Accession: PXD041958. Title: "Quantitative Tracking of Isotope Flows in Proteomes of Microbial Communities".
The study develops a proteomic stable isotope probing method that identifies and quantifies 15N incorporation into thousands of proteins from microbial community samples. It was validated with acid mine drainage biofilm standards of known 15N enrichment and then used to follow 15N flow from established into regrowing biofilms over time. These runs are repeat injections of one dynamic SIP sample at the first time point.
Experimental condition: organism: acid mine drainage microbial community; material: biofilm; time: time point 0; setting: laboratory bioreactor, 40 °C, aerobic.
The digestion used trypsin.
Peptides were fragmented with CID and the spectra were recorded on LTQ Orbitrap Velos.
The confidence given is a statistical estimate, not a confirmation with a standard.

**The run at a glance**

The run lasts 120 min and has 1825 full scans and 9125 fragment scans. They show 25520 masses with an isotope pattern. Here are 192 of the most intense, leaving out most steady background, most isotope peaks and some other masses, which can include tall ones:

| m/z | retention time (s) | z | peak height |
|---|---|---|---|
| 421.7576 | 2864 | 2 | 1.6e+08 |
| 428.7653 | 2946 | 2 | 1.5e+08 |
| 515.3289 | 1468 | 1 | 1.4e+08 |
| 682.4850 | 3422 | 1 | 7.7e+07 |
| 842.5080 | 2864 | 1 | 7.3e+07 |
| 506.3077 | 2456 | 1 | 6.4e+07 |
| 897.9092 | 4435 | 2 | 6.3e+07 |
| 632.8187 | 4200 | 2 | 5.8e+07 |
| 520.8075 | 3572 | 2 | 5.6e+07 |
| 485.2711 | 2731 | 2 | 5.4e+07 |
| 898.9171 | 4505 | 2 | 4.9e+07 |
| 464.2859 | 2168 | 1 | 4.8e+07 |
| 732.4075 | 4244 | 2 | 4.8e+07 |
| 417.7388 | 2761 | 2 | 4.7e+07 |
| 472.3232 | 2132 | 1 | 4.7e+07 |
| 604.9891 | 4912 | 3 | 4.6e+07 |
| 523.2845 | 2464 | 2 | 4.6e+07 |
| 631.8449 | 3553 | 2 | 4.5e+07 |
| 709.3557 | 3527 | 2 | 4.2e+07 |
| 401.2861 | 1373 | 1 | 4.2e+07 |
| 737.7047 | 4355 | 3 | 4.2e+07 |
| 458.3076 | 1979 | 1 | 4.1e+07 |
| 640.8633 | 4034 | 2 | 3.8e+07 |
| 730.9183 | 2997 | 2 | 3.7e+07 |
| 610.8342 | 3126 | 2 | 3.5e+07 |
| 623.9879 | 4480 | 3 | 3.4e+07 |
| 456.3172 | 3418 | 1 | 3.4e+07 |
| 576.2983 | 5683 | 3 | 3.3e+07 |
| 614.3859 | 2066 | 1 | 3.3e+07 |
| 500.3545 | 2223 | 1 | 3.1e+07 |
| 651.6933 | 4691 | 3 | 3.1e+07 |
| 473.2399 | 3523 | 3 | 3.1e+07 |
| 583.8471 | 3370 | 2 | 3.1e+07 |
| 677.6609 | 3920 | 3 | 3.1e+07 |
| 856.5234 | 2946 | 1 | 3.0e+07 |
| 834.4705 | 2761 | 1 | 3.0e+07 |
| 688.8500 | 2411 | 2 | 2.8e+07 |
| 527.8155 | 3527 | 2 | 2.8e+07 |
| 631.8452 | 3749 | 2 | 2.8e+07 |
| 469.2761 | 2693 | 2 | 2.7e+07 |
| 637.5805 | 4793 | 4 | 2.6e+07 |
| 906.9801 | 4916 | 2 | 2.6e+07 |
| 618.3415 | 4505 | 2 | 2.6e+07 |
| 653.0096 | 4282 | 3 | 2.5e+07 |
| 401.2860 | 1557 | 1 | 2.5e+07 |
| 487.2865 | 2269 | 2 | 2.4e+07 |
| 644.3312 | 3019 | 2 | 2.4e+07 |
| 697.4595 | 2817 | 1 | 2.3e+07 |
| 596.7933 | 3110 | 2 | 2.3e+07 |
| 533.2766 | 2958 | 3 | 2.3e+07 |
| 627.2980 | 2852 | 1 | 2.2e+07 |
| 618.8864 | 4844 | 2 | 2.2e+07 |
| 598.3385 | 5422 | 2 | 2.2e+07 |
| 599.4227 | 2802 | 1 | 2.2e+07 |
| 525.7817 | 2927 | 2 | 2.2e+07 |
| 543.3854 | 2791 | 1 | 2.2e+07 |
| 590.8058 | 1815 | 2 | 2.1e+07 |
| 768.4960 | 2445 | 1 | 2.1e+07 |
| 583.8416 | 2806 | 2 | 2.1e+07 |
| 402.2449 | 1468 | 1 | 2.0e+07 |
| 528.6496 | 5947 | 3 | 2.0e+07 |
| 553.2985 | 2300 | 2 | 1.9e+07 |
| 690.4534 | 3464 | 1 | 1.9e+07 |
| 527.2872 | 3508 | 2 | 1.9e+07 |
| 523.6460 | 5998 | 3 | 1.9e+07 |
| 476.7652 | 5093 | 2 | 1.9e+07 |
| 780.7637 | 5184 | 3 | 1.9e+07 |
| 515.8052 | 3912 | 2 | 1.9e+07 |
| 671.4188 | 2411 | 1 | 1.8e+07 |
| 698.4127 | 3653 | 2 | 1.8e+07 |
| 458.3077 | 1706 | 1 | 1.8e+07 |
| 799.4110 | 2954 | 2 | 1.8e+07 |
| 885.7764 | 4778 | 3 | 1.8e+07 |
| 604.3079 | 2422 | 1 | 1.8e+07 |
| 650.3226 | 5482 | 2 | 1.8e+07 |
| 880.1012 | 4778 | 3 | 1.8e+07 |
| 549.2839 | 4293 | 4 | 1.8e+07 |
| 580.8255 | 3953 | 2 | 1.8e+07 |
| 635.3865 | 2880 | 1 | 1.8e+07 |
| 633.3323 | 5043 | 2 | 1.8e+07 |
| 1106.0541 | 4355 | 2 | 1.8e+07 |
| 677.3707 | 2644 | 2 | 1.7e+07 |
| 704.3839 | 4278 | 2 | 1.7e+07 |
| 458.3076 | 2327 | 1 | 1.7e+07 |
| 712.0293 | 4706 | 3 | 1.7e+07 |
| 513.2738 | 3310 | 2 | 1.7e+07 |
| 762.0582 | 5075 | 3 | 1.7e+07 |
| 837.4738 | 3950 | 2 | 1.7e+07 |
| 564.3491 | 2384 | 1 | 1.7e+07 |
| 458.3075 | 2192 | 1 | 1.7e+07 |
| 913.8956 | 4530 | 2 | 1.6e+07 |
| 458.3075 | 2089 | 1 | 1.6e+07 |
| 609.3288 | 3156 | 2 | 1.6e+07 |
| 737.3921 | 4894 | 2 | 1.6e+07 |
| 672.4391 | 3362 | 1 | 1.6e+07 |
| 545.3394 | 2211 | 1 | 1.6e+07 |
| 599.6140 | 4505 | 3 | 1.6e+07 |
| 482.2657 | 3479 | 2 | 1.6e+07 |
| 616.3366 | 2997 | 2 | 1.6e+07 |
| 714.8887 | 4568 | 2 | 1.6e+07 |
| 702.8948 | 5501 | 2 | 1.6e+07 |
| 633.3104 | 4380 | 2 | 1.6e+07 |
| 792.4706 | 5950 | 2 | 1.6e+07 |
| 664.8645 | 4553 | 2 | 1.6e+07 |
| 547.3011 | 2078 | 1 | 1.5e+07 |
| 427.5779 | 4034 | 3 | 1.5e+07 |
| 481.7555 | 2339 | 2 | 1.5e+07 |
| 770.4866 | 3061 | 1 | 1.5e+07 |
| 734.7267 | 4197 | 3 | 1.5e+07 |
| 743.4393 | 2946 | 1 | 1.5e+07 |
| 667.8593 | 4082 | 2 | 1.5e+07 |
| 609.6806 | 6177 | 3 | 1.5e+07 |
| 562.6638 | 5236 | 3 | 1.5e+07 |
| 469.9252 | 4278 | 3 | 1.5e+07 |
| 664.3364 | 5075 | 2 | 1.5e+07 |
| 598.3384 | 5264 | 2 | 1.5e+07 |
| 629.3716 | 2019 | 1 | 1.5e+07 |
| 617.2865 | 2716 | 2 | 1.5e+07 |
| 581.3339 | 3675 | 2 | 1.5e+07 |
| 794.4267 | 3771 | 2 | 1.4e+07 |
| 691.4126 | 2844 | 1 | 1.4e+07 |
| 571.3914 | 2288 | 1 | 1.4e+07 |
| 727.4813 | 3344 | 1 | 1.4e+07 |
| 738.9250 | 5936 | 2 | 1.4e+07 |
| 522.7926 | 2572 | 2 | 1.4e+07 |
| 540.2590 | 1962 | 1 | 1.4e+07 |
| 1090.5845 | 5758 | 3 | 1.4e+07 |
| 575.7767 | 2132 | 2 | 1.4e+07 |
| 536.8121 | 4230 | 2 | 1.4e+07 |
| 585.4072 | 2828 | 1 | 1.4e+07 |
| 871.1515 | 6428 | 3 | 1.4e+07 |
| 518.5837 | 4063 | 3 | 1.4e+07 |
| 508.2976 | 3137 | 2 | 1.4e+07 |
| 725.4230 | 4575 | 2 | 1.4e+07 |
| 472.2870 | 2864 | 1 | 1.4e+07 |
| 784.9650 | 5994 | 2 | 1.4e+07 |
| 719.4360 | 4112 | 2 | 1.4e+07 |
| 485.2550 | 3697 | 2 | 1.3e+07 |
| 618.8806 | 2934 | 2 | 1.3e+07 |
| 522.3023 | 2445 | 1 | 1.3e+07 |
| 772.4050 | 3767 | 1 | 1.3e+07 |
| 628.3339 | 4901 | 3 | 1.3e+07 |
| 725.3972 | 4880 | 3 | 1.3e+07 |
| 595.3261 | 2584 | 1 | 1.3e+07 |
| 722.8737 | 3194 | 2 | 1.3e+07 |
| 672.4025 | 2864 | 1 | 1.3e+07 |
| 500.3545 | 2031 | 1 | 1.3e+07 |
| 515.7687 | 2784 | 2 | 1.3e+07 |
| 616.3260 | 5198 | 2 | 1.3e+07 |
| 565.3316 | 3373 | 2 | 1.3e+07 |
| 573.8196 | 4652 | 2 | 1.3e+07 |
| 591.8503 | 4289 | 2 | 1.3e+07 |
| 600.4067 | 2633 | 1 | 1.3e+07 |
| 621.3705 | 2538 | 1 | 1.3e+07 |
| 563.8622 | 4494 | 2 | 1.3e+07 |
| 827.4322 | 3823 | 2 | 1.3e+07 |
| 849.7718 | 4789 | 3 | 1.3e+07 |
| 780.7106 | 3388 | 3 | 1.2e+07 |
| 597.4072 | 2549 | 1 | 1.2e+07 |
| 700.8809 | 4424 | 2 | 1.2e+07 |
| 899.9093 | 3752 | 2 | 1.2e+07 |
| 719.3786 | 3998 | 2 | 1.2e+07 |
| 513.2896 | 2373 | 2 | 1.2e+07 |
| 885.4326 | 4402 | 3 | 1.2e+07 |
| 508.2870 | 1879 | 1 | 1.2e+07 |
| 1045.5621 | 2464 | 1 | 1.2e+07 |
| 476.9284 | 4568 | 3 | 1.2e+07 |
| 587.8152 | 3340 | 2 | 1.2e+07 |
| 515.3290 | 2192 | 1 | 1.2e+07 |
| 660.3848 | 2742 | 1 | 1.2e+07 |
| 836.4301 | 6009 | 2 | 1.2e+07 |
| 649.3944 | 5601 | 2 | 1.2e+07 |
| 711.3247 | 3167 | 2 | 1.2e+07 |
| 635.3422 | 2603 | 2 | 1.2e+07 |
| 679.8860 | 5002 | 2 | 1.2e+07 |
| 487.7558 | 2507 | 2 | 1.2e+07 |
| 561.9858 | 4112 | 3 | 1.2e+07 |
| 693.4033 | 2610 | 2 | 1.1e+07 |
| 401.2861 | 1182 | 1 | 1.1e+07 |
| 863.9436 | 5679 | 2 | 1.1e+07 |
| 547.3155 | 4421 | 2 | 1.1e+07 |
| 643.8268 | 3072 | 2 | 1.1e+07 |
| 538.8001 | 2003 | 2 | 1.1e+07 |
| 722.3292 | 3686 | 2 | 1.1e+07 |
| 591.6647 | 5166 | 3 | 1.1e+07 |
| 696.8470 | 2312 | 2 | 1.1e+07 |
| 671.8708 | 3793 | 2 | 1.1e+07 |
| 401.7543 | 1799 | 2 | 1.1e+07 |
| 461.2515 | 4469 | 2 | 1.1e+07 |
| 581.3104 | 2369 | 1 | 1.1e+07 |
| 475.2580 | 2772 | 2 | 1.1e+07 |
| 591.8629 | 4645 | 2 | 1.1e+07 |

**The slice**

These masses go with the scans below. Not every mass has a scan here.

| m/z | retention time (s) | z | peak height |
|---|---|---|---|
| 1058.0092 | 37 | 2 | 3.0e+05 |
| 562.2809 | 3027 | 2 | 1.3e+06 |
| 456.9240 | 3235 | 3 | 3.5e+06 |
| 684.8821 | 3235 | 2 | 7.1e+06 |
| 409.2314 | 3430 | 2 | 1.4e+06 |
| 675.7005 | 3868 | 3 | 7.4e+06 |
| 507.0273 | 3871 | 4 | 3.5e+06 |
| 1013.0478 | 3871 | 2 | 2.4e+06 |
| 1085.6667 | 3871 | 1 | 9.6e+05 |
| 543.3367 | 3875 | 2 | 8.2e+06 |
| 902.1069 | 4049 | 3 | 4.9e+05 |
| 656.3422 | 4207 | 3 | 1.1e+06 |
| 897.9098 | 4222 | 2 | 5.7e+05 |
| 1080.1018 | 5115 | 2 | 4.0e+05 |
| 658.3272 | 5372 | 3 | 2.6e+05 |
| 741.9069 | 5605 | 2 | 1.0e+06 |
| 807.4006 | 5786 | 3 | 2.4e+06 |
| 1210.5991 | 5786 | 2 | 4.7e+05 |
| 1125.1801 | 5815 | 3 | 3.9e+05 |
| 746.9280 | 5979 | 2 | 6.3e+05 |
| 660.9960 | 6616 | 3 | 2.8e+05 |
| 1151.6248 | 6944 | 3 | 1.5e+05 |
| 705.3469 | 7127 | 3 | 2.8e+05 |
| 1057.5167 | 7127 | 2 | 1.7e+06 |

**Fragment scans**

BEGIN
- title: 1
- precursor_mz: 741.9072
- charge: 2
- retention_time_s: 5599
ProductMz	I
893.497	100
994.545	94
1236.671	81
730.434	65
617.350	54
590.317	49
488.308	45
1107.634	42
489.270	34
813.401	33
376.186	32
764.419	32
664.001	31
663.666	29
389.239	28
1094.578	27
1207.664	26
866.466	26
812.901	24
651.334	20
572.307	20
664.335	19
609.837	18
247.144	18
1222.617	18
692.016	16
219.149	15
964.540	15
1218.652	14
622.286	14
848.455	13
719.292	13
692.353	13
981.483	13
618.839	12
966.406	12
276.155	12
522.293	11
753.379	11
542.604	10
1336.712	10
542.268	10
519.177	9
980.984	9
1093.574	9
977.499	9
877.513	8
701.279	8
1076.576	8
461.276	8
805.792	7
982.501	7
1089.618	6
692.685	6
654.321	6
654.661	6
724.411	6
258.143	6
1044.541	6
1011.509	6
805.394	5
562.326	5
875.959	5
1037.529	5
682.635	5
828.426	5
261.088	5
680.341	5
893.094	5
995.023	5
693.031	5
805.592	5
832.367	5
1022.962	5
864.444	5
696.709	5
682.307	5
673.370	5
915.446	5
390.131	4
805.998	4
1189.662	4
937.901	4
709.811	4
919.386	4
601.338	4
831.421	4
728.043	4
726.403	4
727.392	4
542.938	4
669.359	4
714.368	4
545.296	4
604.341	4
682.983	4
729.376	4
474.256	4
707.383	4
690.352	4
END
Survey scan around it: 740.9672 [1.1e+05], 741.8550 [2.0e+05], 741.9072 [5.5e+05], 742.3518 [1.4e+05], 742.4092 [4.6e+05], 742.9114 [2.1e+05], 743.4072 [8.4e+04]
Assigned peaks:
276.16 → y2
389.24 → y3
488.31 → y4
617.35 → y5
730.43 → y6
893.50 → y7
994.55 → y8
1107.63 → y9
1236.67 → y10
618.84 → y10^2+
247.14 → b2
376.19 → b3
489.27 → b4
590.32 → b5
753.38 → b6
866.47 → b7
1094.58 → b9
1207.66 → b10
1336.71 → b11
258.14 → y2-H2O
1089.62 → y9-H2O
1218.65 → y10-H2O
609.84 → y10-H2O^2+
572.31 → b5-H2O
848.46 → b7-H2O
977.50 → b8-H2O
219.15 → a2
461.28 → a4
562.33 → a5
Top candidate: FVELTYLEVLEK
Estimated confidence: confident

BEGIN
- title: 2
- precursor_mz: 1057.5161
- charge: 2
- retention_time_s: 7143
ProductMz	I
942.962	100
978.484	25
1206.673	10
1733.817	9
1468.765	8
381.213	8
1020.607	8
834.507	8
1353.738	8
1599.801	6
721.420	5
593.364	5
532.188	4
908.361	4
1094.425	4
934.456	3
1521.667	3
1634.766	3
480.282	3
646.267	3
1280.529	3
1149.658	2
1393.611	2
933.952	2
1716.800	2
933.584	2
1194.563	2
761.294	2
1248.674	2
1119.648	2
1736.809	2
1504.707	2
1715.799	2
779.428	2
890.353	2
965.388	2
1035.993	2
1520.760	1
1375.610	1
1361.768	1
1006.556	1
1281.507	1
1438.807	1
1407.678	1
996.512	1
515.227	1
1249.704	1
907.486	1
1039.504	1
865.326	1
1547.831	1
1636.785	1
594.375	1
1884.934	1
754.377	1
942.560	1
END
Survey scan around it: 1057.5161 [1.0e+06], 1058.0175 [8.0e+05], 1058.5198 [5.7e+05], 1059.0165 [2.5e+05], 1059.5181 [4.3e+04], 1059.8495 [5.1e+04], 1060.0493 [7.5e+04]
Assigned peaks:
381.21 → y3
480.28 → y4
593.36 → y5
721.42 → y6
834.51 → y7
1020.61 → y9
1149.66 → y10
1206.67 → y11
1353.74 → y12
1468.77 → y13
1599.80 → y14
1884.93 → y17
942.96 → y17^2+
978.48 → y18^2+
515.23 → b6
646.27 → b7
761.29 → b8
908.36 → b9
965.39 → b10
1094.43 → b11
1280.53 → b13
1393.61 → b14
1521.67 → b15
1634.77 → b16
1733.82 → b17
933.95 → y17-H2O^2+
934.46 → y17-NH3^2+
890.35 → b9-H2O
1375.61 → b14-H2O
1715.80 → b17-H2O
1716.80 → b17-NH3
532.19 → internal-PGMMD
Top candidate: SAAPGMMDFGESVLQLVSFK
Estimated confidence: confident

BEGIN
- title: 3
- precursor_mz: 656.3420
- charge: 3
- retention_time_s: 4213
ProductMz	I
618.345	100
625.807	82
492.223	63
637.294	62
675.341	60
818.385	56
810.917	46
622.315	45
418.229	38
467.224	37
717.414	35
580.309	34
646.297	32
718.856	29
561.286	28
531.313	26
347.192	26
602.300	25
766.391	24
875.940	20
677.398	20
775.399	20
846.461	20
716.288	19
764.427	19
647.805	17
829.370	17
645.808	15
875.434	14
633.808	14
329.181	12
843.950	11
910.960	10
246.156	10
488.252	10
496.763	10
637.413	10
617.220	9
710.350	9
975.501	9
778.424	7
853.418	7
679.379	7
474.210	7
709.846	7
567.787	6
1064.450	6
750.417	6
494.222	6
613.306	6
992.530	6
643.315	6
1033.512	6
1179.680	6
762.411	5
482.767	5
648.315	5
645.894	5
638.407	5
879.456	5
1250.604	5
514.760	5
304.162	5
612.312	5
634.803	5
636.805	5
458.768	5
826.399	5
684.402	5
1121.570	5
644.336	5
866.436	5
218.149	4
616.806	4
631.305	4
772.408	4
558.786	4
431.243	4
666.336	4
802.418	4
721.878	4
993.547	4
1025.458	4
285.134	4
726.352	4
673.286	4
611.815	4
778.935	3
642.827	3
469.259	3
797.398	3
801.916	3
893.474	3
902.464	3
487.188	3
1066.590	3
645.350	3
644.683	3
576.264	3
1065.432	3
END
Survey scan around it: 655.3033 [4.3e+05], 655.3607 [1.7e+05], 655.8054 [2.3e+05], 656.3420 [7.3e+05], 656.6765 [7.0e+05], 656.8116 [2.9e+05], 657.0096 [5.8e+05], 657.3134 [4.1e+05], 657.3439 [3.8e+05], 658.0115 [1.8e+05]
Assigned peaks:
218.15 → y2
347.19 → y3
418.23 → y4
531.31 → y5
618.35 → y6
717.41 → y7
846.46 → y8
975.50 → y9
488.25 → y9^2+
602.30 → y11^2+
645.81 → y12^2+
677.40 → b6
764.43 → b7
431.24 → b8^2+
992.53 → b9
496.76 → b9^2+
1121.57 → b10
561.29 → b10^2+
1250.60 → b11
625.81 → b11^2+
675.34 → b12^2+
718.86 → b13^2+
775.40 → b14^2+
810.92 → b15^2+
875.43 → b16^2+
910.96 → b17^2+
329.18 → y3-H2O
636.81 → y12-H2O^2+
637.29 → y12-NH3^2+
616.81 → b11-H2O^2+
666.34 → b12-H2O^2+
709.85 → b13-H2O^2+
766.39 → b14-H2O^2+
801.92 → b15-H2O^2+
866.44 → b16-H2O^2+
487.19 → internal-PMEE
673.29 → internal-PMEEVS
710.35 → b13-H2O^2+ isotope
802.42 → b15-H2O^2+ isotope
875.94 → b16^2+ isotope
Top candidate: IVEHVVSPMEEVSLAEAK
Estimated confidence: confident

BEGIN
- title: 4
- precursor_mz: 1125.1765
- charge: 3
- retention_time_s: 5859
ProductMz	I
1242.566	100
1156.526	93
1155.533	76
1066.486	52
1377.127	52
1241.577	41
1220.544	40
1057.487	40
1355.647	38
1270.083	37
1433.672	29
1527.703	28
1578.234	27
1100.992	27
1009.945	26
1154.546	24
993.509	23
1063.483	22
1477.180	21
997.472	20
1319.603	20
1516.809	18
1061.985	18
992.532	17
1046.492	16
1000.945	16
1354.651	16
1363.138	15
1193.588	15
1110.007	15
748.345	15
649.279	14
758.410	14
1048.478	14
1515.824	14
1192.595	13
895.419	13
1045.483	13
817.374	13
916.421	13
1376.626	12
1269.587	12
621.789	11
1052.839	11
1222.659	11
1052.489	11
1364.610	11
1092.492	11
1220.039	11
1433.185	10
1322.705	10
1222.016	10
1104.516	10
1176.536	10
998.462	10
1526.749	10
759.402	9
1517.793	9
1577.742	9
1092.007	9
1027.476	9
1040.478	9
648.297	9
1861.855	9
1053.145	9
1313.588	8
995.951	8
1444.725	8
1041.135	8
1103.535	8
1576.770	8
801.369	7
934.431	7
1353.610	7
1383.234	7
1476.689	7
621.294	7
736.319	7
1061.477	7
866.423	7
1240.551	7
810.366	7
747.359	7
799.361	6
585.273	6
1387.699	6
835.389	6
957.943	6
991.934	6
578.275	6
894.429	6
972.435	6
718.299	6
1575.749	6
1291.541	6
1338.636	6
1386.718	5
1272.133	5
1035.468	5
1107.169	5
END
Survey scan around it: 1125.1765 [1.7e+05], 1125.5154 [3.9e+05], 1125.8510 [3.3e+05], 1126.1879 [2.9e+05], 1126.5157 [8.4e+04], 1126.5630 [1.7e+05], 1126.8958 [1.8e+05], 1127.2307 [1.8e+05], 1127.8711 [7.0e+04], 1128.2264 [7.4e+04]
Assigned peaks:
649.28 → y5
748.35 → y6
895.42 → y7
1155.53 → y9
578.28 → y9^2+
1242.57 → y10
621.79 → y10^2+
1355.65 → y11
1575.75 → y13
866.42 → y14^2+
997.47 → y16^2+
1061.99 → y17^2+
1220.54 → y20^2+
1270.08 → y21^2+
1319.60 → y22^2+
1377.13 → y23^2+
1433.67 → y24^2+
1477.18 → y25^2+
1527.70 → y26^2+
1578.23 → y27^2+
1052.49 → y27^3+
621.29 → b6
736.32 → b7
835.39 → b8
1063.48 → b10
1009.95 → b18^2+
1066.49 → b19^2+
1110.01 → b20^2+
1313.59 → b23^2+
1363.14 → b24^2+
1040.48 → y8-H2O
1338.64 → y11-NH3
718.30 → b7-H2O
817.37 → b8-H2O
1045.48 → b10-H2O
1000.95 → b18-H2O^2+
1057.49 → b19-H2O^2+
1100.99 → b20-H2O^2+
1046.49 → b10-H2O isotope
1156.53 → y9 isotope
Top candidate: SMTTSLDVVEGMQ(+0.98)FDRGYISPYFVTDQ(+0.98)ER
Estimated confidence: confident

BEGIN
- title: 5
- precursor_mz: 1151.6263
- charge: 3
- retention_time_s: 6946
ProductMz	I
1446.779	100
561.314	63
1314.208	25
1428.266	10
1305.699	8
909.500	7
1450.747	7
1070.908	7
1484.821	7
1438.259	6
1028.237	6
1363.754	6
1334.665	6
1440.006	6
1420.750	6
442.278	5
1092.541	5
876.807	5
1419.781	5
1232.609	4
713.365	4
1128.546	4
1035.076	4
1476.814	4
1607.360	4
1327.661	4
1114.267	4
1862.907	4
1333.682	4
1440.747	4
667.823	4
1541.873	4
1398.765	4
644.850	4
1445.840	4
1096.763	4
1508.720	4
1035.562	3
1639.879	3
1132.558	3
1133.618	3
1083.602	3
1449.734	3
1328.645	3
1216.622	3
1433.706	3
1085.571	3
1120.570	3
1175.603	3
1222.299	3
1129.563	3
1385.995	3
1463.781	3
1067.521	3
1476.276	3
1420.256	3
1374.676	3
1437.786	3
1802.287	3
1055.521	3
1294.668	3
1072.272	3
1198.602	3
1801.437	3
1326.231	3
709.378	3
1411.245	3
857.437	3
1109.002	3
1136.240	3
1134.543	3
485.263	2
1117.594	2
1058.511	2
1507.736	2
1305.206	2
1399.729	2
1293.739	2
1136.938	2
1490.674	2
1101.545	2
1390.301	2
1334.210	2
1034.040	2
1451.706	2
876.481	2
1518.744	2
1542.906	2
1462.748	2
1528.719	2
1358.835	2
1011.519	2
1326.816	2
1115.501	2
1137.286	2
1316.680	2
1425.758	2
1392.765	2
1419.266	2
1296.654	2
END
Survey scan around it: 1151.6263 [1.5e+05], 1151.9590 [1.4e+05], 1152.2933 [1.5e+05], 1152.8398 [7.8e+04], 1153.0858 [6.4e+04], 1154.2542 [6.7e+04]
Assigned peaks:
561.31 → y5
644.85 → y11^2+
709.38 → y12^2+
1314.21 → y24^2+
1363.75 → y25^2+
1428.27 → y26^2+
1484.82 → y27^2+
485.26 → b4
1133.62 → b21^2+
1446.78 → b26^2+
1639.88 → b30^2+
1399.73 → y12-H2O
1305.21 → y24-H2O^2+
1305.70 → y24-NH3^2+
1419.27 → y26-H2O^2+
1419.78 → y26-NH3^2+
1476.28 → y27-NH3^2+
1437.79 → b26-H2O^2+
1438.26 → b26-NH3^2+
Top candidate: IEELIEVPVTILSTGVGREETLIRQ(+0.98)DPFAAR
Estimated confidence: leaning

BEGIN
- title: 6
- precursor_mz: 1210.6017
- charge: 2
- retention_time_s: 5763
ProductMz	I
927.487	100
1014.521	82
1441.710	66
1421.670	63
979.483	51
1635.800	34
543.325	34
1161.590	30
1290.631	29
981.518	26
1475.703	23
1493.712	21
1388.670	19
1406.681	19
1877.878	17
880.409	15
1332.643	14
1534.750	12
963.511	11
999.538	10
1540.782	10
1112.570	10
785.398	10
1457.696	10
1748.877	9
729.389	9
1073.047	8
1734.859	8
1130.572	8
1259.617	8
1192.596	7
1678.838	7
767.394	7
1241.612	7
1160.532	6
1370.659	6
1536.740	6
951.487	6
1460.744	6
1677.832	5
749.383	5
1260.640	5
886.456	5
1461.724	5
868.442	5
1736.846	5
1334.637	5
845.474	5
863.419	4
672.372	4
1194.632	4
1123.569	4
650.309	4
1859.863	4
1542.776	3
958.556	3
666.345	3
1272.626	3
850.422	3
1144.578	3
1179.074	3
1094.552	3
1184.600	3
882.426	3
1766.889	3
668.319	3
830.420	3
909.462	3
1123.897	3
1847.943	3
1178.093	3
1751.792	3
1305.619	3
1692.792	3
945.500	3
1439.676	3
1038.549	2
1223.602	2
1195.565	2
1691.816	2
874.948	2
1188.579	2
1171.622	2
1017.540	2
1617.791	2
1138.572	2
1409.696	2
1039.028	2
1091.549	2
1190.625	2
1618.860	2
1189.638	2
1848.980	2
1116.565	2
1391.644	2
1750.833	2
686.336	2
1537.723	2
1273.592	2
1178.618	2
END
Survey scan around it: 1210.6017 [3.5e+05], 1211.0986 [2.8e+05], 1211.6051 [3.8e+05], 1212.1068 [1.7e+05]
Assigned peaks:
543.33 → y5
672.37 → y6
729.39 → y7
927.49 → y9
1014.52 → y10
1161.59 → y11
1290.63 → y12
1421.67 → y13
1534.75 → y14
1635.80 → y15
1734.86 → y16
1847.94 → y17
1073.05 → y20^2+
1116.57 → y21^2+
686.34 → b7
785.40 → b8
886.46 → b9
999.54 → b10
1130.57 → b11
1259.62 → b12
1406.68 → b13
1493.71 → b14
1691.82 → b16
1877.88 → b18
1272.63 → y12-H2O
1273.59 → y12-NH3
1617.79 → y15-H2O
951.49 → y18-NH3^2+
668.32 → b7-H2O
767.39 → b8-H2O
868.44 → b9-H2O
981.52 → b10-H2O
1112.57 → b11-H2O
1241.61 → b12-H2O
1388.67 → b13-H2O
1475.70 → b14-H2O
1859.86 → b18-H2O
Top candidate: TSSPEALVTIMEFSPTGEPTGLR
Estimated confidence: confident

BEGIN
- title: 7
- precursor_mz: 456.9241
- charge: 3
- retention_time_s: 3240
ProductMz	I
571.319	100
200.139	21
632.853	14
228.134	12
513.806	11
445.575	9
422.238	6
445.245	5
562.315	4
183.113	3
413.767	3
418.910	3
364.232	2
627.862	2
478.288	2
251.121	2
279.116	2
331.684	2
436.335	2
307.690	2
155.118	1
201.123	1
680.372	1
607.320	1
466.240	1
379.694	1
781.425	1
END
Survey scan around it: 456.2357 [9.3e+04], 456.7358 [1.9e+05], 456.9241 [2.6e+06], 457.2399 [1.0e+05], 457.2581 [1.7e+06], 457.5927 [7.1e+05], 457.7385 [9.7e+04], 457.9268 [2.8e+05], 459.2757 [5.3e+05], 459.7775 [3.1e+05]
Assigned peaks:
307.69 → y5^2+
364.23 → y6^2+
413.77 → y7^2+
478.29 → y8^2+
513.81 → y9^2+
571.32 → y10^2+
627.86 → y11^2+
418.91 → y11^3+
228.13 → b2
562.32 → y10-H2O^2+
200.14 → a2
Top candidate: NLDAEVIRPVSR
Estimated confidence: confident

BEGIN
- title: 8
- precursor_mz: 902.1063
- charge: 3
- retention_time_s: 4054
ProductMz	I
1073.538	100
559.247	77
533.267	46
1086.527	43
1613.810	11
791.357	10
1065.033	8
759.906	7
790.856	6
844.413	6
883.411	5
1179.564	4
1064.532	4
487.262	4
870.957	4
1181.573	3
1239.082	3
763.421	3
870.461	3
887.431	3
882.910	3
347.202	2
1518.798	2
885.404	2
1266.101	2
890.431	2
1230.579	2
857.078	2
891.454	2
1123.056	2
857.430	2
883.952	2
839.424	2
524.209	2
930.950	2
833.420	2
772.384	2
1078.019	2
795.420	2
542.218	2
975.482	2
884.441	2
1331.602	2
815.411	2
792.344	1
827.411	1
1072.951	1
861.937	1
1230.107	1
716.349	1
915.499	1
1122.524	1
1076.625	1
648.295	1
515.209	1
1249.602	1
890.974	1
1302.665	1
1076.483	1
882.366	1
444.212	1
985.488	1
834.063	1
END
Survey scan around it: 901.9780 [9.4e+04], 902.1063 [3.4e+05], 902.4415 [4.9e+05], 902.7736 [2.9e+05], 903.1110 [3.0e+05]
Assigned peaks:
347.20 → y3
533.27 → y5
648.30 → y6
844.41 → y8
975.48 → y19^2+
1073.54 → y21^2+
1181.57 → y23^2+
1239.08 → y24^2+
444.21 → b4
559.25 → b5
1076.48 → b10
930.95 → b18^2+
1086.53 → b21^2+
1179.56 → b23^2+
1230.11 → b24^2+
1064.53 → y21-H2O^2+
1065.03 → y21-NH3^2+
1122.52 → y22-NH3^2+
1230.58 → y24-NH3^2+
542.22 → b5-NH3
1078.02 → b21-NH3^2+
Top candidate: ARDTDPVSSFGGVVAMNRPVDGETAR
Estimated confidence: fairly confident

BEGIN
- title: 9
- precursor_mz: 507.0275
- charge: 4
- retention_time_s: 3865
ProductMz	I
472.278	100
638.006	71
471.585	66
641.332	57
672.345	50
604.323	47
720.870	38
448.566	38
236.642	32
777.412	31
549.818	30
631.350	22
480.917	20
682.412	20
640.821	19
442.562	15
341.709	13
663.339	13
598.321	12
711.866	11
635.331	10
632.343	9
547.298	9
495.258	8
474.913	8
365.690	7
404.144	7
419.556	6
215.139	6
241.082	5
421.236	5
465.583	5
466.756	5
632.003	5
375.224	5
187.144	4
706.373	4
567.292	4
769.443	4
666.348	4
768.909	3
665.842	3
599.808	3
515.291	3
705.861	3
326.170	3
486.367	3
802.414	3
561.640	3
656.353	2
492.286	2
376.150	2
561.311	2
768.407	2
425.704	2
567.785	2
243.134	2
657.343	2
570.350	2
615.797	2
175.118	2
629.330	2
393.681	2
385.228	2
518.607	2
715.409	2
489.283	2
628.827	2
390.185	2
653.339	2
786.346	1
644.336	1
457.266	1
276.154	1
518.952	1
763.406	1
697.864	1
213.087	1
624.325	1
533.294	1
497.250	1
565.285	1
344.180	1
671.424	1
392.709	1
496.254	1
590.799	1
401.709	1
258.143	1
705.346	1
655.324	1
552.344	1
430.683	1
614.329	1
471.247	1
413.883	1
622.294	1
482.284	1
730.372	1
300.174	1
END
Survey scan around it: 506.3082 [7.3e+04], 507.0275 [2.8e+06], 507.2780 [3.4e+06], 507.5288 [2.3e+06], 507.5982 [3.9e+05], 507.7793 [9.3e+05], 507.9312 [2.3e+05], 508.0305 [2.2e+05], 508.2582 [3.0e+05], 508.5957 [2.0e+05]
Assigned peaks:
276.15 → y2
375.22 → y3
472.28 → y4
236.64 → y4^2+
682.41 → y6
341.71 → y6^2+
769.44 → y7
385.23 → y7^2+
466.76 → y8^2+
599.81 → y10^2+
561.31 → y14^3+
421.24 → y14^4+
604.32 → y15^3+
638.01 → y16^3+
215.14 → b2
344.18 → b3
457.27 → b4
570.35 → b5
547.30 → b9^2+
628.83 → b10^2+
419.56 → b10^3+
672.35 → b11^2+
448.57 → b11^3+
720.87 → b12^2+
480.92 → b12^3+
777.41 → b13^2+
518.61 → b13^3+
258.14 → y2-H2O
590.80 → y10-H2O^2+
655.32 → y11-H2O^2+
326.17 → b3-H2O
552.34 → b5-H2O
663.34 → b11-H2O^2+
711.87 → b12-H2O^2+
768.41 → b13-H2O^2+
187.14 → a2
243.13 → internal-EI
629.33 → b10^2+ isotope
768.91 → b13-H2O^2+ isotope
Top candidate: LTEILKQ(+0.98)Q(+0.98)HYSPLPVEK
Estimated confidence: confident

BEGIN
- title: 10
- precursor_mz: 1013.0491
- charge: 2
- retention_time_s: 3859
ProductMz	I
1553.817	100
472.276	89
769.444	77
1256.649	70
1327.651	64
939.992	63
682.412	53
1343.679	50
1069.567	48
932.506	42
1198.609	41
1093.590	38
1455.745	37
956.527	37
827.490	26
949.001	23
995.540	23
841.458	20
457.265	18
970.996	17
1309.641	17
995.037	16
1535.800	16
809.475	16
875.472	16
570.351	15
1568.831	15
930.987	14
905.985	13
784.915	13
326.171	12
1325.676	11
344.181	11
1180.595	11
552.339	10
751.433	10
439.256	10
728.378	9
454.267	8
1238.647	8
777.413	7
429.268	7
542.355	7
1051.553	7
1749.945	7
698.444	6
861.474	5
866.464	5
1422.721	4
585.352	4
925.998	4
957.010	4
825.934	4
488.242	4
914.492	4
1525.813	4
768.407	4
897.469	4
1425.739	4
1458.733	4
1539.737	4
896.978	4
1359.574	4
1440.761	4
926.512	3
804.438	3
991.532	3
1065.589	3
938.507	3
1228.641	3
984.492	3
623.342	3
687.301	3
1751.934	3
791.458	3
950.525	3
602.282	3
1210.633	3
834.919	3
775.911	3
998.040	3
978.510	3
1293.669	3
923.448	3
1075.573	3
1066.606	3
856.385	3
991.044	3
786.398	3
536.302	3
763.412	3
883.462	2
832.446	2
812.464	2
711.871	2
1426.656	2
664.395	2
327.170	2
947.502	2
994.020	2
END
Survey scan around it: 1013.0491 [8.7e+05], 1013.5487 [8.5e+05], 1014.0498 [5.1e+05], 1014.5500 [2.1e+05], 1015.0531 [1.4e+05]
The same neutral mass as scan 9, at another charge and at about the same time. The peaks in common include scan 9's b3, b4, b5, b13^2+, y4, y6 and y7.
Assigned peaks:
472.28 → y4
682.41 → y6
769.44 → y7
932.51 → y8
1069.57 → y9
1198.61 → y10
1327.65 → y11
1455.75 → y12
728.38 → y12^2+
1568.83 → y13
784.92 → y13^2+
841.46 → y14^2+
905.99 → y15^2+
344.18 → b3
457.27 → b4
570.35 → b5
698.44 → b6
827.49 → b7
956.53 → b8
1093.59 → b9
1256.65 → b10
1343.68 → b11
1553.82 → b13
777.41 → b13^2+
825.93 → b14^2+
1749.95 → b15
875.47 → b15^2+
939.99 → b16^2+
454.27 → y4-H2O
664.40 → y6-H2O
751.43 → y7-H2O
914.49 → y8-H2O
1051.55 → y9-H2O
1180.60 → y10-H2O
1309.64 → y11-H2O
775.91 → y13-H2O^2+
896.98 → y15-H2O^2+
897.47 → y15-NH3^2+
947.50 → y16-H2O^2+
326.17 → b3-H2O
439.26 → b4-H2O
552.34 → b5-H2O
809.48 → b7-H2O
1075.57 → b9-H2O
1238.65 → b10-H2O
1325.68 → b11-H2O
1422.72 → b12-H2O
711.87 → b12-H2O^2+
1535.80 → b13-H2O
768.41 → b13-H2O^2+
866.46 → b15-H2O^2+
930.99 → b16-H2O^2+
429.27 → a4
542.36 → a5
1065.59 → a9
Top candidate: LTEILKQ(+0.98)Q(+0.98)HYSPLPVEK
Estimated confidence: confident

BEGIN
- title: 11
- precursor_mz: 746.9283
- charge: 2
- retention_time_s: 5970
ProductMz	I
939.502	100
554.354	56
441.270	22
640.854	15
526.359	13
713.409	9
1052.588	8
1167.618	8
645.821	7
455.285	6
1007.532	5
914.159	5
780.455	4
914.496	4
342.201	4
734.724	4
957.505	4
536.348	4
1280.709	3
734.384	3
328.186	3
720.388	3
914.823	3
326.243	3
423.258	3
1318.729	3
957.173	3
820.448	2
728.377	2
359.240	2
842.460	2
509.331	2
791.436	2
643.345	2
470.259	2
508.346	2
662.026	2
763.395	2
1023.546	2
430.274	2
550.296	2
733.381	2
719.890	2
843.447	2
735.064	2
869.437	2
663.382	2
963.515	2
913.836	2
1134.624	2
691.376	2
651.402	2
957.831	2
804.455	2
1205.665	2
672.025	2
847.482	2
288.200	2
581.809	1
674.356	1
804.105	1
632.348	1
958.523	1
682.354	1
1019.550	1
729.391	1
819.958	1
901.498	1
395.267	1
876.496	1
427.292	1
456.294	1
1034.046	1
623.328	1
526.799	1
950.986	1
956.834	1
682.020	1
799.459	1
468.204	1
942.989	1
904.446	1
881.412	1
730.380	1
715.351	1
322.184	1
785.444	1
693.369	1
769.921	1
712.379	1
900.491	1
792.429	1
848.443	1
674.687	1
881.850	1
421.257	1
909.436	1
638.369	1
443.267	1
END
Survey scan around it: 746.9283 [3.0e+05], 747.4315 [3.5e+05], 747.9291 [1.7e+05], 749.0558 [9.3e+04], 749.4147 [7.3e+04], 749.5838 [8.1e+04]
Assigned peaks:
288.20 → y2
359.24 → y3
430.27 → y4
713.41 → y6
842.46 → y7
939.50 → y8
470.26 → y8^2+
1052.59 → y9
526.80 → y9^2+
1167.62 → y10
1280.71 → y11
640.85 → y11^2+
326.24 → b3
441.27 → b4
554.35 → b5
651.40 → b6
780.46 → b7
1134.62 → b10
1205.67 → b11
1318.73 → b12
632.35 → y11-NH3^2+
423.26 → b4-H2O
536.35 → b5-H2O
526.36 → a5
342.20 → internal-LLD
455.29 → internal-LLDL
Top candidate: VLLDLPEPWAALR
Estimated confidence: confident

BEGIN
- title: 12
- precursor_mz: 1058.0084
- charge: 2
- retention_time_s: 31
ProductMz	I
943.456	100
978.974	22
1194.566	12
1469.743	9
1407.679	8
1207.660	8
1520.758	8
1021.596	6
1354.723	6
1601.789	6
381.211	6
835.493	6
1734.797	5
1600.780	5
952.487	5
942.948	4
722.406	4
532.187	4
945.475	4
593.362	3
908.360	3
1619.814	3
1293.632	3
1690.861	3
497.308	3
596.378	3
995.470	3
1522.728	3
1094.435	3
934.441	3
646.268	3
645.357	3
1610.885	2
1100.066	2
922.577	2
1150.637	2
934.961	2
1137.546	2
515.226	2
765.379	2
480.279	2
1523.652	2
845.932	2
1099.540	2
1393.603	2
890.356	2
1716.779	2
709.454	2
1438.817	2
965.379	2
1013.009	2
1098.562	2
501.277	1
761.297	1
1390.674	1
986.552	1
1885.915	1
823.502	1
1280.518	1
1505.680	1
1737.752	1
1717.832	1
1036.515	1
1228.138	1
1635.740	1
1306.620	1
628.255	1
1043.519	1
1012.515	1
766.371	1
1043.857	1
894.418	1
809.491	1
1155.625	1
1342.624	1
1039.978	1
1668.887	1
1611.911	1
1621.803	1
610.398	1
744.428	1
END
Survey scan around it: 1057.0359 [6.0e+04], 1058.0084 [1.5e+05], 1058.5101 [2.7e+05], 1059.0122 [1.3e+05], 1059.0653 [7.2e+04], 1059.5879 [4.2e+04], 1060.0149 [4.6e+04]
Compared with scan 2, this peptide measures about 0.98 Da heavier. Shared peaks include that scan's b9, b10, b11, b13, b14, y3, y4 and y5. Moved by the same mass: scan 2's b16 to 1635.74, b17 to 1734.80, y6 to 722.41, y7 to 835.49, y9 to 1021.60.
Assigned peaks:
381.21 → y3
480.28 → y4
593.36 → y5
722.41 → y6
835.49 → y7
1021.60 → y9
1150.64 → y10
1207.66 → y11
1354.72 → y12
1469.74 → y13
1600.78 → y14
1885.92 → y17
943.46 → y17^2+
978.97 → y18^2+
515.23 → b6
646.27 → b7
761.30 → b8
908.36 → b9
965.38 → b10
1094.44 → b11
1280.52 → b13
1393.60 → b14
1635.74 → b16
1734.80 → b17
934.44 → y17-H2O^2+
934.96 → y17-NH3^2+
628.26 → b7-H2O
890.36 → b9-H2O
1716.78 → b17-H2O
532.19 → internal-PGMMD
1601.79 → y14 isotope
Top candidate: SAAPGMMDFGESVLQ(+0.98)LVSFK
Estimated confidence: confident

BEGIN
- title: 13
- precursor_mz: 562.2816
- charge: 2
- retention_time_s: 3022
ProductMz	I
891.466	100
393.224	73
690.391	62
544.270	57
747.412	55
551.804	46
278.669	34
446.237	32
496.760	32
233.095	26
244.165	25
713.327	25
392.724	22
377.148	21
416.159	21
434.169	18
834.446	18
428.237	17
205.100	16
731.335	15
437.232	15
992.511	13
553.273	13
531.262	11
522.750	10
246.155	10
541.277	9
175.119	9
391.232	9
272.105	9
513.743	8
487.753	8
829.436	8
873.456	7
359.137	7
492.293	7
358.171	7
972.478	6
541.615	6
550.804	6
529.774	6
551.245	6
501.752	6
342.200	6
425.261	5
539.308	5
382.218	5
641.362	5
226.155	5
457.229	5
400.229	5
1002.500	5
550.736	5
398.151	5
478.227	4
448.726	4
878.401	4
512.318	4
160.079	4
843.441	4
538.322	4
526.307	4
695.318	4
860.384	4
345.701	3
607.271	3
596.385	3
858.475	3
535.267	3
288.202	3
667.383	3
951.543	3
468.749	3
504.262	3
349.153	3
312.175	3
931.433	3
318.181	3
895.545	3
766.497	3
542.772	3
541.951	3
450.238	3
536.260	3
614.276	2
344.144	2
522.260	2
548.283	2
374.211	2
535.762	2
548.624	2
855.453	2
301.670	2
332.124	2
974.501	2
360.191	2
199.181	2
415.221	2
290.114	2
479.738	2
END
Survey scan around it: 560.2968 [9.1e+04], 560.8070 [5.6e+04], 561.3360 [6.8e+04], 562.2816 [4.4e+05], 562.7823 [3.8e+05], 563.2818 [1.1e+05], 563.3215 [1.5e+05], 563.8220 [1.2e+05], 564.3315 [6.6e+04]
Assigned peaks:
175.12 → y1
246.16 → y2
393.22 → y3
492.29 → y4
690.39 → y6
345.70 → y6^2+
747.41 → y7
374.21 → y7^2+
834.45 → y8
891.47 → y9
446.24 → y9^2+
992.51 → y10
496.76 → y10^2+
233.10 → b2
290.11 → b3
377.15 → b4
434.17 → b5
731.34 → b8
878.40 → b9
873.46 → y9-H2O
437.23 → y9-H2O^2+
974.50 → y10-H2O
487.75 → y10-H2O^2+
272.11 → b3-H2O
359.14 → b4-H2O
416.16 → b5-H2O
713.33 → b8-H2O
931.43 → b10-H2O
205.10 → a2
349.15 → a4
553.27 → precursor-H2O^2+
318.18 → internal-VFA
Top candidate: MTGSGPTVFAR
Estimated confidence: confident

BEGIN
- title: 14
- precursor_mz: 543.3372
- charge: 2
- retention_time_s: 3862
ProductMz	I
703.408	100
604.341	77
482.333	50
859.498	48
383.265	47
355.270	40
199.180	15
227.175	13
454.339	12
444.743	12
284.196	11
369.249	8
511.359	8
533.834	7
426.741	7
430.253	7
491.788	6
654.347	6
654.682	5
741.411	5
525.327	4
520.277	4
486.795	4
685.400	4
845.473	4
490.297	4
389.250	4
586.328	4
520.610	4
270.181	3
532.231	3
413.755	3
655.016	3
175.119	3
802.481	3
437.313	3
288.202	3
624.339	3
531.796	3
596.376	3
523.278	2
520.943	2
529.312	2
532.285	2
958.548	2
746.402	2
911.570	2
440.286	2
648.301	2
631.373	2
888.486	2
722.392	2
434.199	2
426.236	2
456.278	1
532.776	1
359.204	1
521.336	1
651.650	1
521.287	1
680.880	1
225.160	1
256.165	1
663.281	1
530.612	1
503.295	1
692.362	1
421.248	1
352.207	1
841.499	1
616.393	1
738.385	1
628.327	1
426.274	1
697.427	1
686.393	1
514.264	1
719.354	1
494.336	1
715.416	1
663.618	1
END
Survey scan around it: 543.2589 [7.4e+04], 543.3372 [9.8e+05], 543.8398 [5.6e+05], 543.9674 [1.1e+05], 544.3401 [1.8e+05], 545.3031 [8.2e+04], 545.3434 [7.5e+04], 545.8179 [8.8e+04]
Assigned peaks:
175.12 → y1
288.20 → y2
389.25 → y3
490.30 → y4
604.34 → y6
703.41 → y7
352.21 → y7^2+
802.48 → y8
859.50 → y9
430.25 → y9^2+
486.80 → y10^2+
227.18 → b2
284.20 → b3
383.27 → b4
482.33 → b5
596.38 → b7
697.43 → b8
529.31 → y5-H2O
586.33 → y6-H2O
685.40 → y7-H2O
421.25 → y9-H2O^2+
199.18 → a2
355.27 → a4
454.34 → a5
256.17 → internal-GVV
270.18 → internal-LGV
369.25 → internal-LGVV
Top candidate: LLGVVGGTTLR
Estimated confidence: confident

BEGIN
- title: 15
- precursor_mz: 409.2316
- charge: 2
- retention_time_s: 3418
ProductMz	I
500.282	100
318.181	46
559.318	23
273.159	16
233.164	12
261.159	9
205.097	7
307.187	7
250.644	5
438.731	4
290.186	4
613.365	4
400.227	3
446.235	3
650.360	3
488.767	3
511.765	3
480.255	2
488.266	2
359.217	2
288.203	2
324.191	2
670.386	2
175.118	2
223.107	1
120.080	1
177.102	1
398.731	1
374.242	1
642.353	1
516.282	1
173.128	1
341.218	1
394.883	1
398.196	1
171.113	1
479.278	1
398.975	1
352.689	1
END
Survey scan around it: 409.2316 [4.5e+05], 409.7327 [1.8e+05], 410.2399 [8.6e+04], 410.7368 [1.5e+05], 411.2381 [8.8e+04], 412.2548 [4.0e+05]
Assigned peaks:
175.12 → y1
500.28 → y4
250.64 → y4^2+
613.37 → y5
307.19 → y5^2+
670.39 → y6
205.10 → b2
318.18 → b3
177.10 → a2
290.19 → a3
400.23 → precursor-H2O^2+
171.11 → internal-GI
120.08 → F immonium
Top candidate: FGIPVER
Estimated confidence: tentative

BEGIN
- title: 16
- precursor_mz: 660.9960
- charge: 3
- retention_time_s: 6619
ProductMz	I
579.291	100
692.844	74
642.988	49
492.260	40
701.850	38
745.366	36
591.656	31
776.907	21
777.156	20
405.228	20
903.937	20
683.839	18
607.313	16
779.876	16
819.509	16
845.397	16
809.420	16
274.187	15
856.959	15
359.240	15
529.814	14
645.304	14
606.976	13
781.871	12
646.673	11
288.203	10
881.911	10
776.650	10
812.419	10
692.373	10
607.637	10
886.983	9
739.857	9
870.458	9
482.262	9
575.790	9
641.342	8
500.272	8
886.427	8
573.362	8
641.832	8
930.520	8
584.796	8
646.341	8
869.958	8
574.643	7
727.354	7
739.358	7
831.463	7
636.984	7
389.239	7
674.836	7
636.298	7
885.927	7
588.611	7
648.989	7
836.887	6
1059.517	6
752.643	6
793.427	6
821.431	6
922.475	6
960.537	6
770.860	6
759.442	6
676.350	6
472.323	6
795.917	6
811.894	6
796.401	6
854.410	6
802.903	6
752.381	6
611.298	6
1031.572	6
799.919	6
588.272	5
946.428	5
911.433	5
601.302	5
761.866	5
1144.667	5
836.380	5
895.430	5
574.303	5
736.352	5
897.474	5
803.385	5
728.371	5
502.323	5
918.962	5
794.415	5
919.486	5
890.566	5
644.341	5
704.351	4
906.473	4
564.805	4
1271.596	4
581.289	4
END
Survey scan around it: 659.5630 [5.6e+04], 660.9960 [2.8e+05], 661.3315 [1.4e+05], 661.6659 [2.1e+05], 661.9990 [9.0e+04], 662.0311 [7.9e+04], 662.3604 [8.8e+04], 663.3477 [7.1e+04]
Assigned peaks:
274.19 → y2
405.23 → y3
492.26 → y4
579.29 → y5
692.37 → y6
793.43 → y7
922.48 → y8
811.89 → y14^2+
918.96 → y16^2+
946.43 → b9
1059.52 → b10
752.38 → y13-H2O^2+
802.90 → y14-H2O^2+
803.39 → y14-NH3^2+
1271.60 → b12-H2O
Top candidate: GSTLTDEEIIETISSMVR
Estimated confidence: confident

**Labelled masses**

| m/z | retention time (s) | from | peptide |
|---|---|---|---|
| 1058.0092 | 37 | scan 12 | SAAPGMMDFGESVLQ(+0.98)LVSFK |
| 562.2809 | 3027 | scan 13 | MTGSGPTVFAR |
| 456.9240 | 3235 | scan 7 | NLDAEVIRPVSR |
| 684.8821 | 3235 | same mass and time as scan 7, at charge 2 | NLDAEVIRPVSR |
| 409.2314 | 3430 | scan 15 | FGIPVER (uncertain) |
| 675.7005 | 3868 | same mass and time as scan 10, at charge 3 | LTEILKQ(+0.98)Q(+0.98)HYSPLPVEK |
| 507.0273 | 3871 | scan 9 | LTEILKQ(+0.98)Q(+0.98)HYSPLPVEK |
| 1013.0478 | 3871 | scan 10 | LTEILKQ(+0.98)Q(+0.98)HYSPLPVEK |
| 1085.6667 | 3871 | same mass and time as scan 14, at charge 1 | LLGVVGGTTLR |
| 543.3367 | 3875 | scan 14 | LLGVVGGTTLR |
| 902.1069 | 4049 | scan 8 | ARDTDPVSSFGGVVAMNRPVDGETAR |
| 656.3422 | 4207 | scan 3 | IVEHVVSPMEEVSLAEAK |
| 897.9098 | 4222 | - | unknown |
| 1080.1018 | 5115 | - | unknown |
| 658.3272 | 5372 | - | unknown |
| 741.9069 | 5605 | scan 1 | FVELTYLEVLEK |
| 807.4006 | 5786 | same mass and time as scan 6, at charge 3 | TSSPEALVTIMEFSPTGEPTGLR |
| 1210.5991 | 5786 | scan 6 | TSSPEALVTIMEFSPTGEPTGLR |
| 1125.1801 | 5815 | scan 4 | SMTTSLDVVEGMQ(+0.98)FDRGYISPYFVTDQ(+0.98)ER |
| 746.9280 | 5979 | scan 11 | VLLDLPEPWAALR |
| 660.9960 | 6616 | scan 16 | GSTLTDEEIIETISSMVR |
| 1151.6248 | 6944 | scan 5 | IEELIEVPVTILSTGVGREETLIRQ(+0.98)DPFAAR (uncertain) |
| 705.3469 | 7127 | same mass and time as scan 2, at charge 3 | SAAPGMMDFGESVLQLVSFK |
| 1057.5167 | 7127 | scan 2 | SAAPGMMDFGESVLQLVSFK |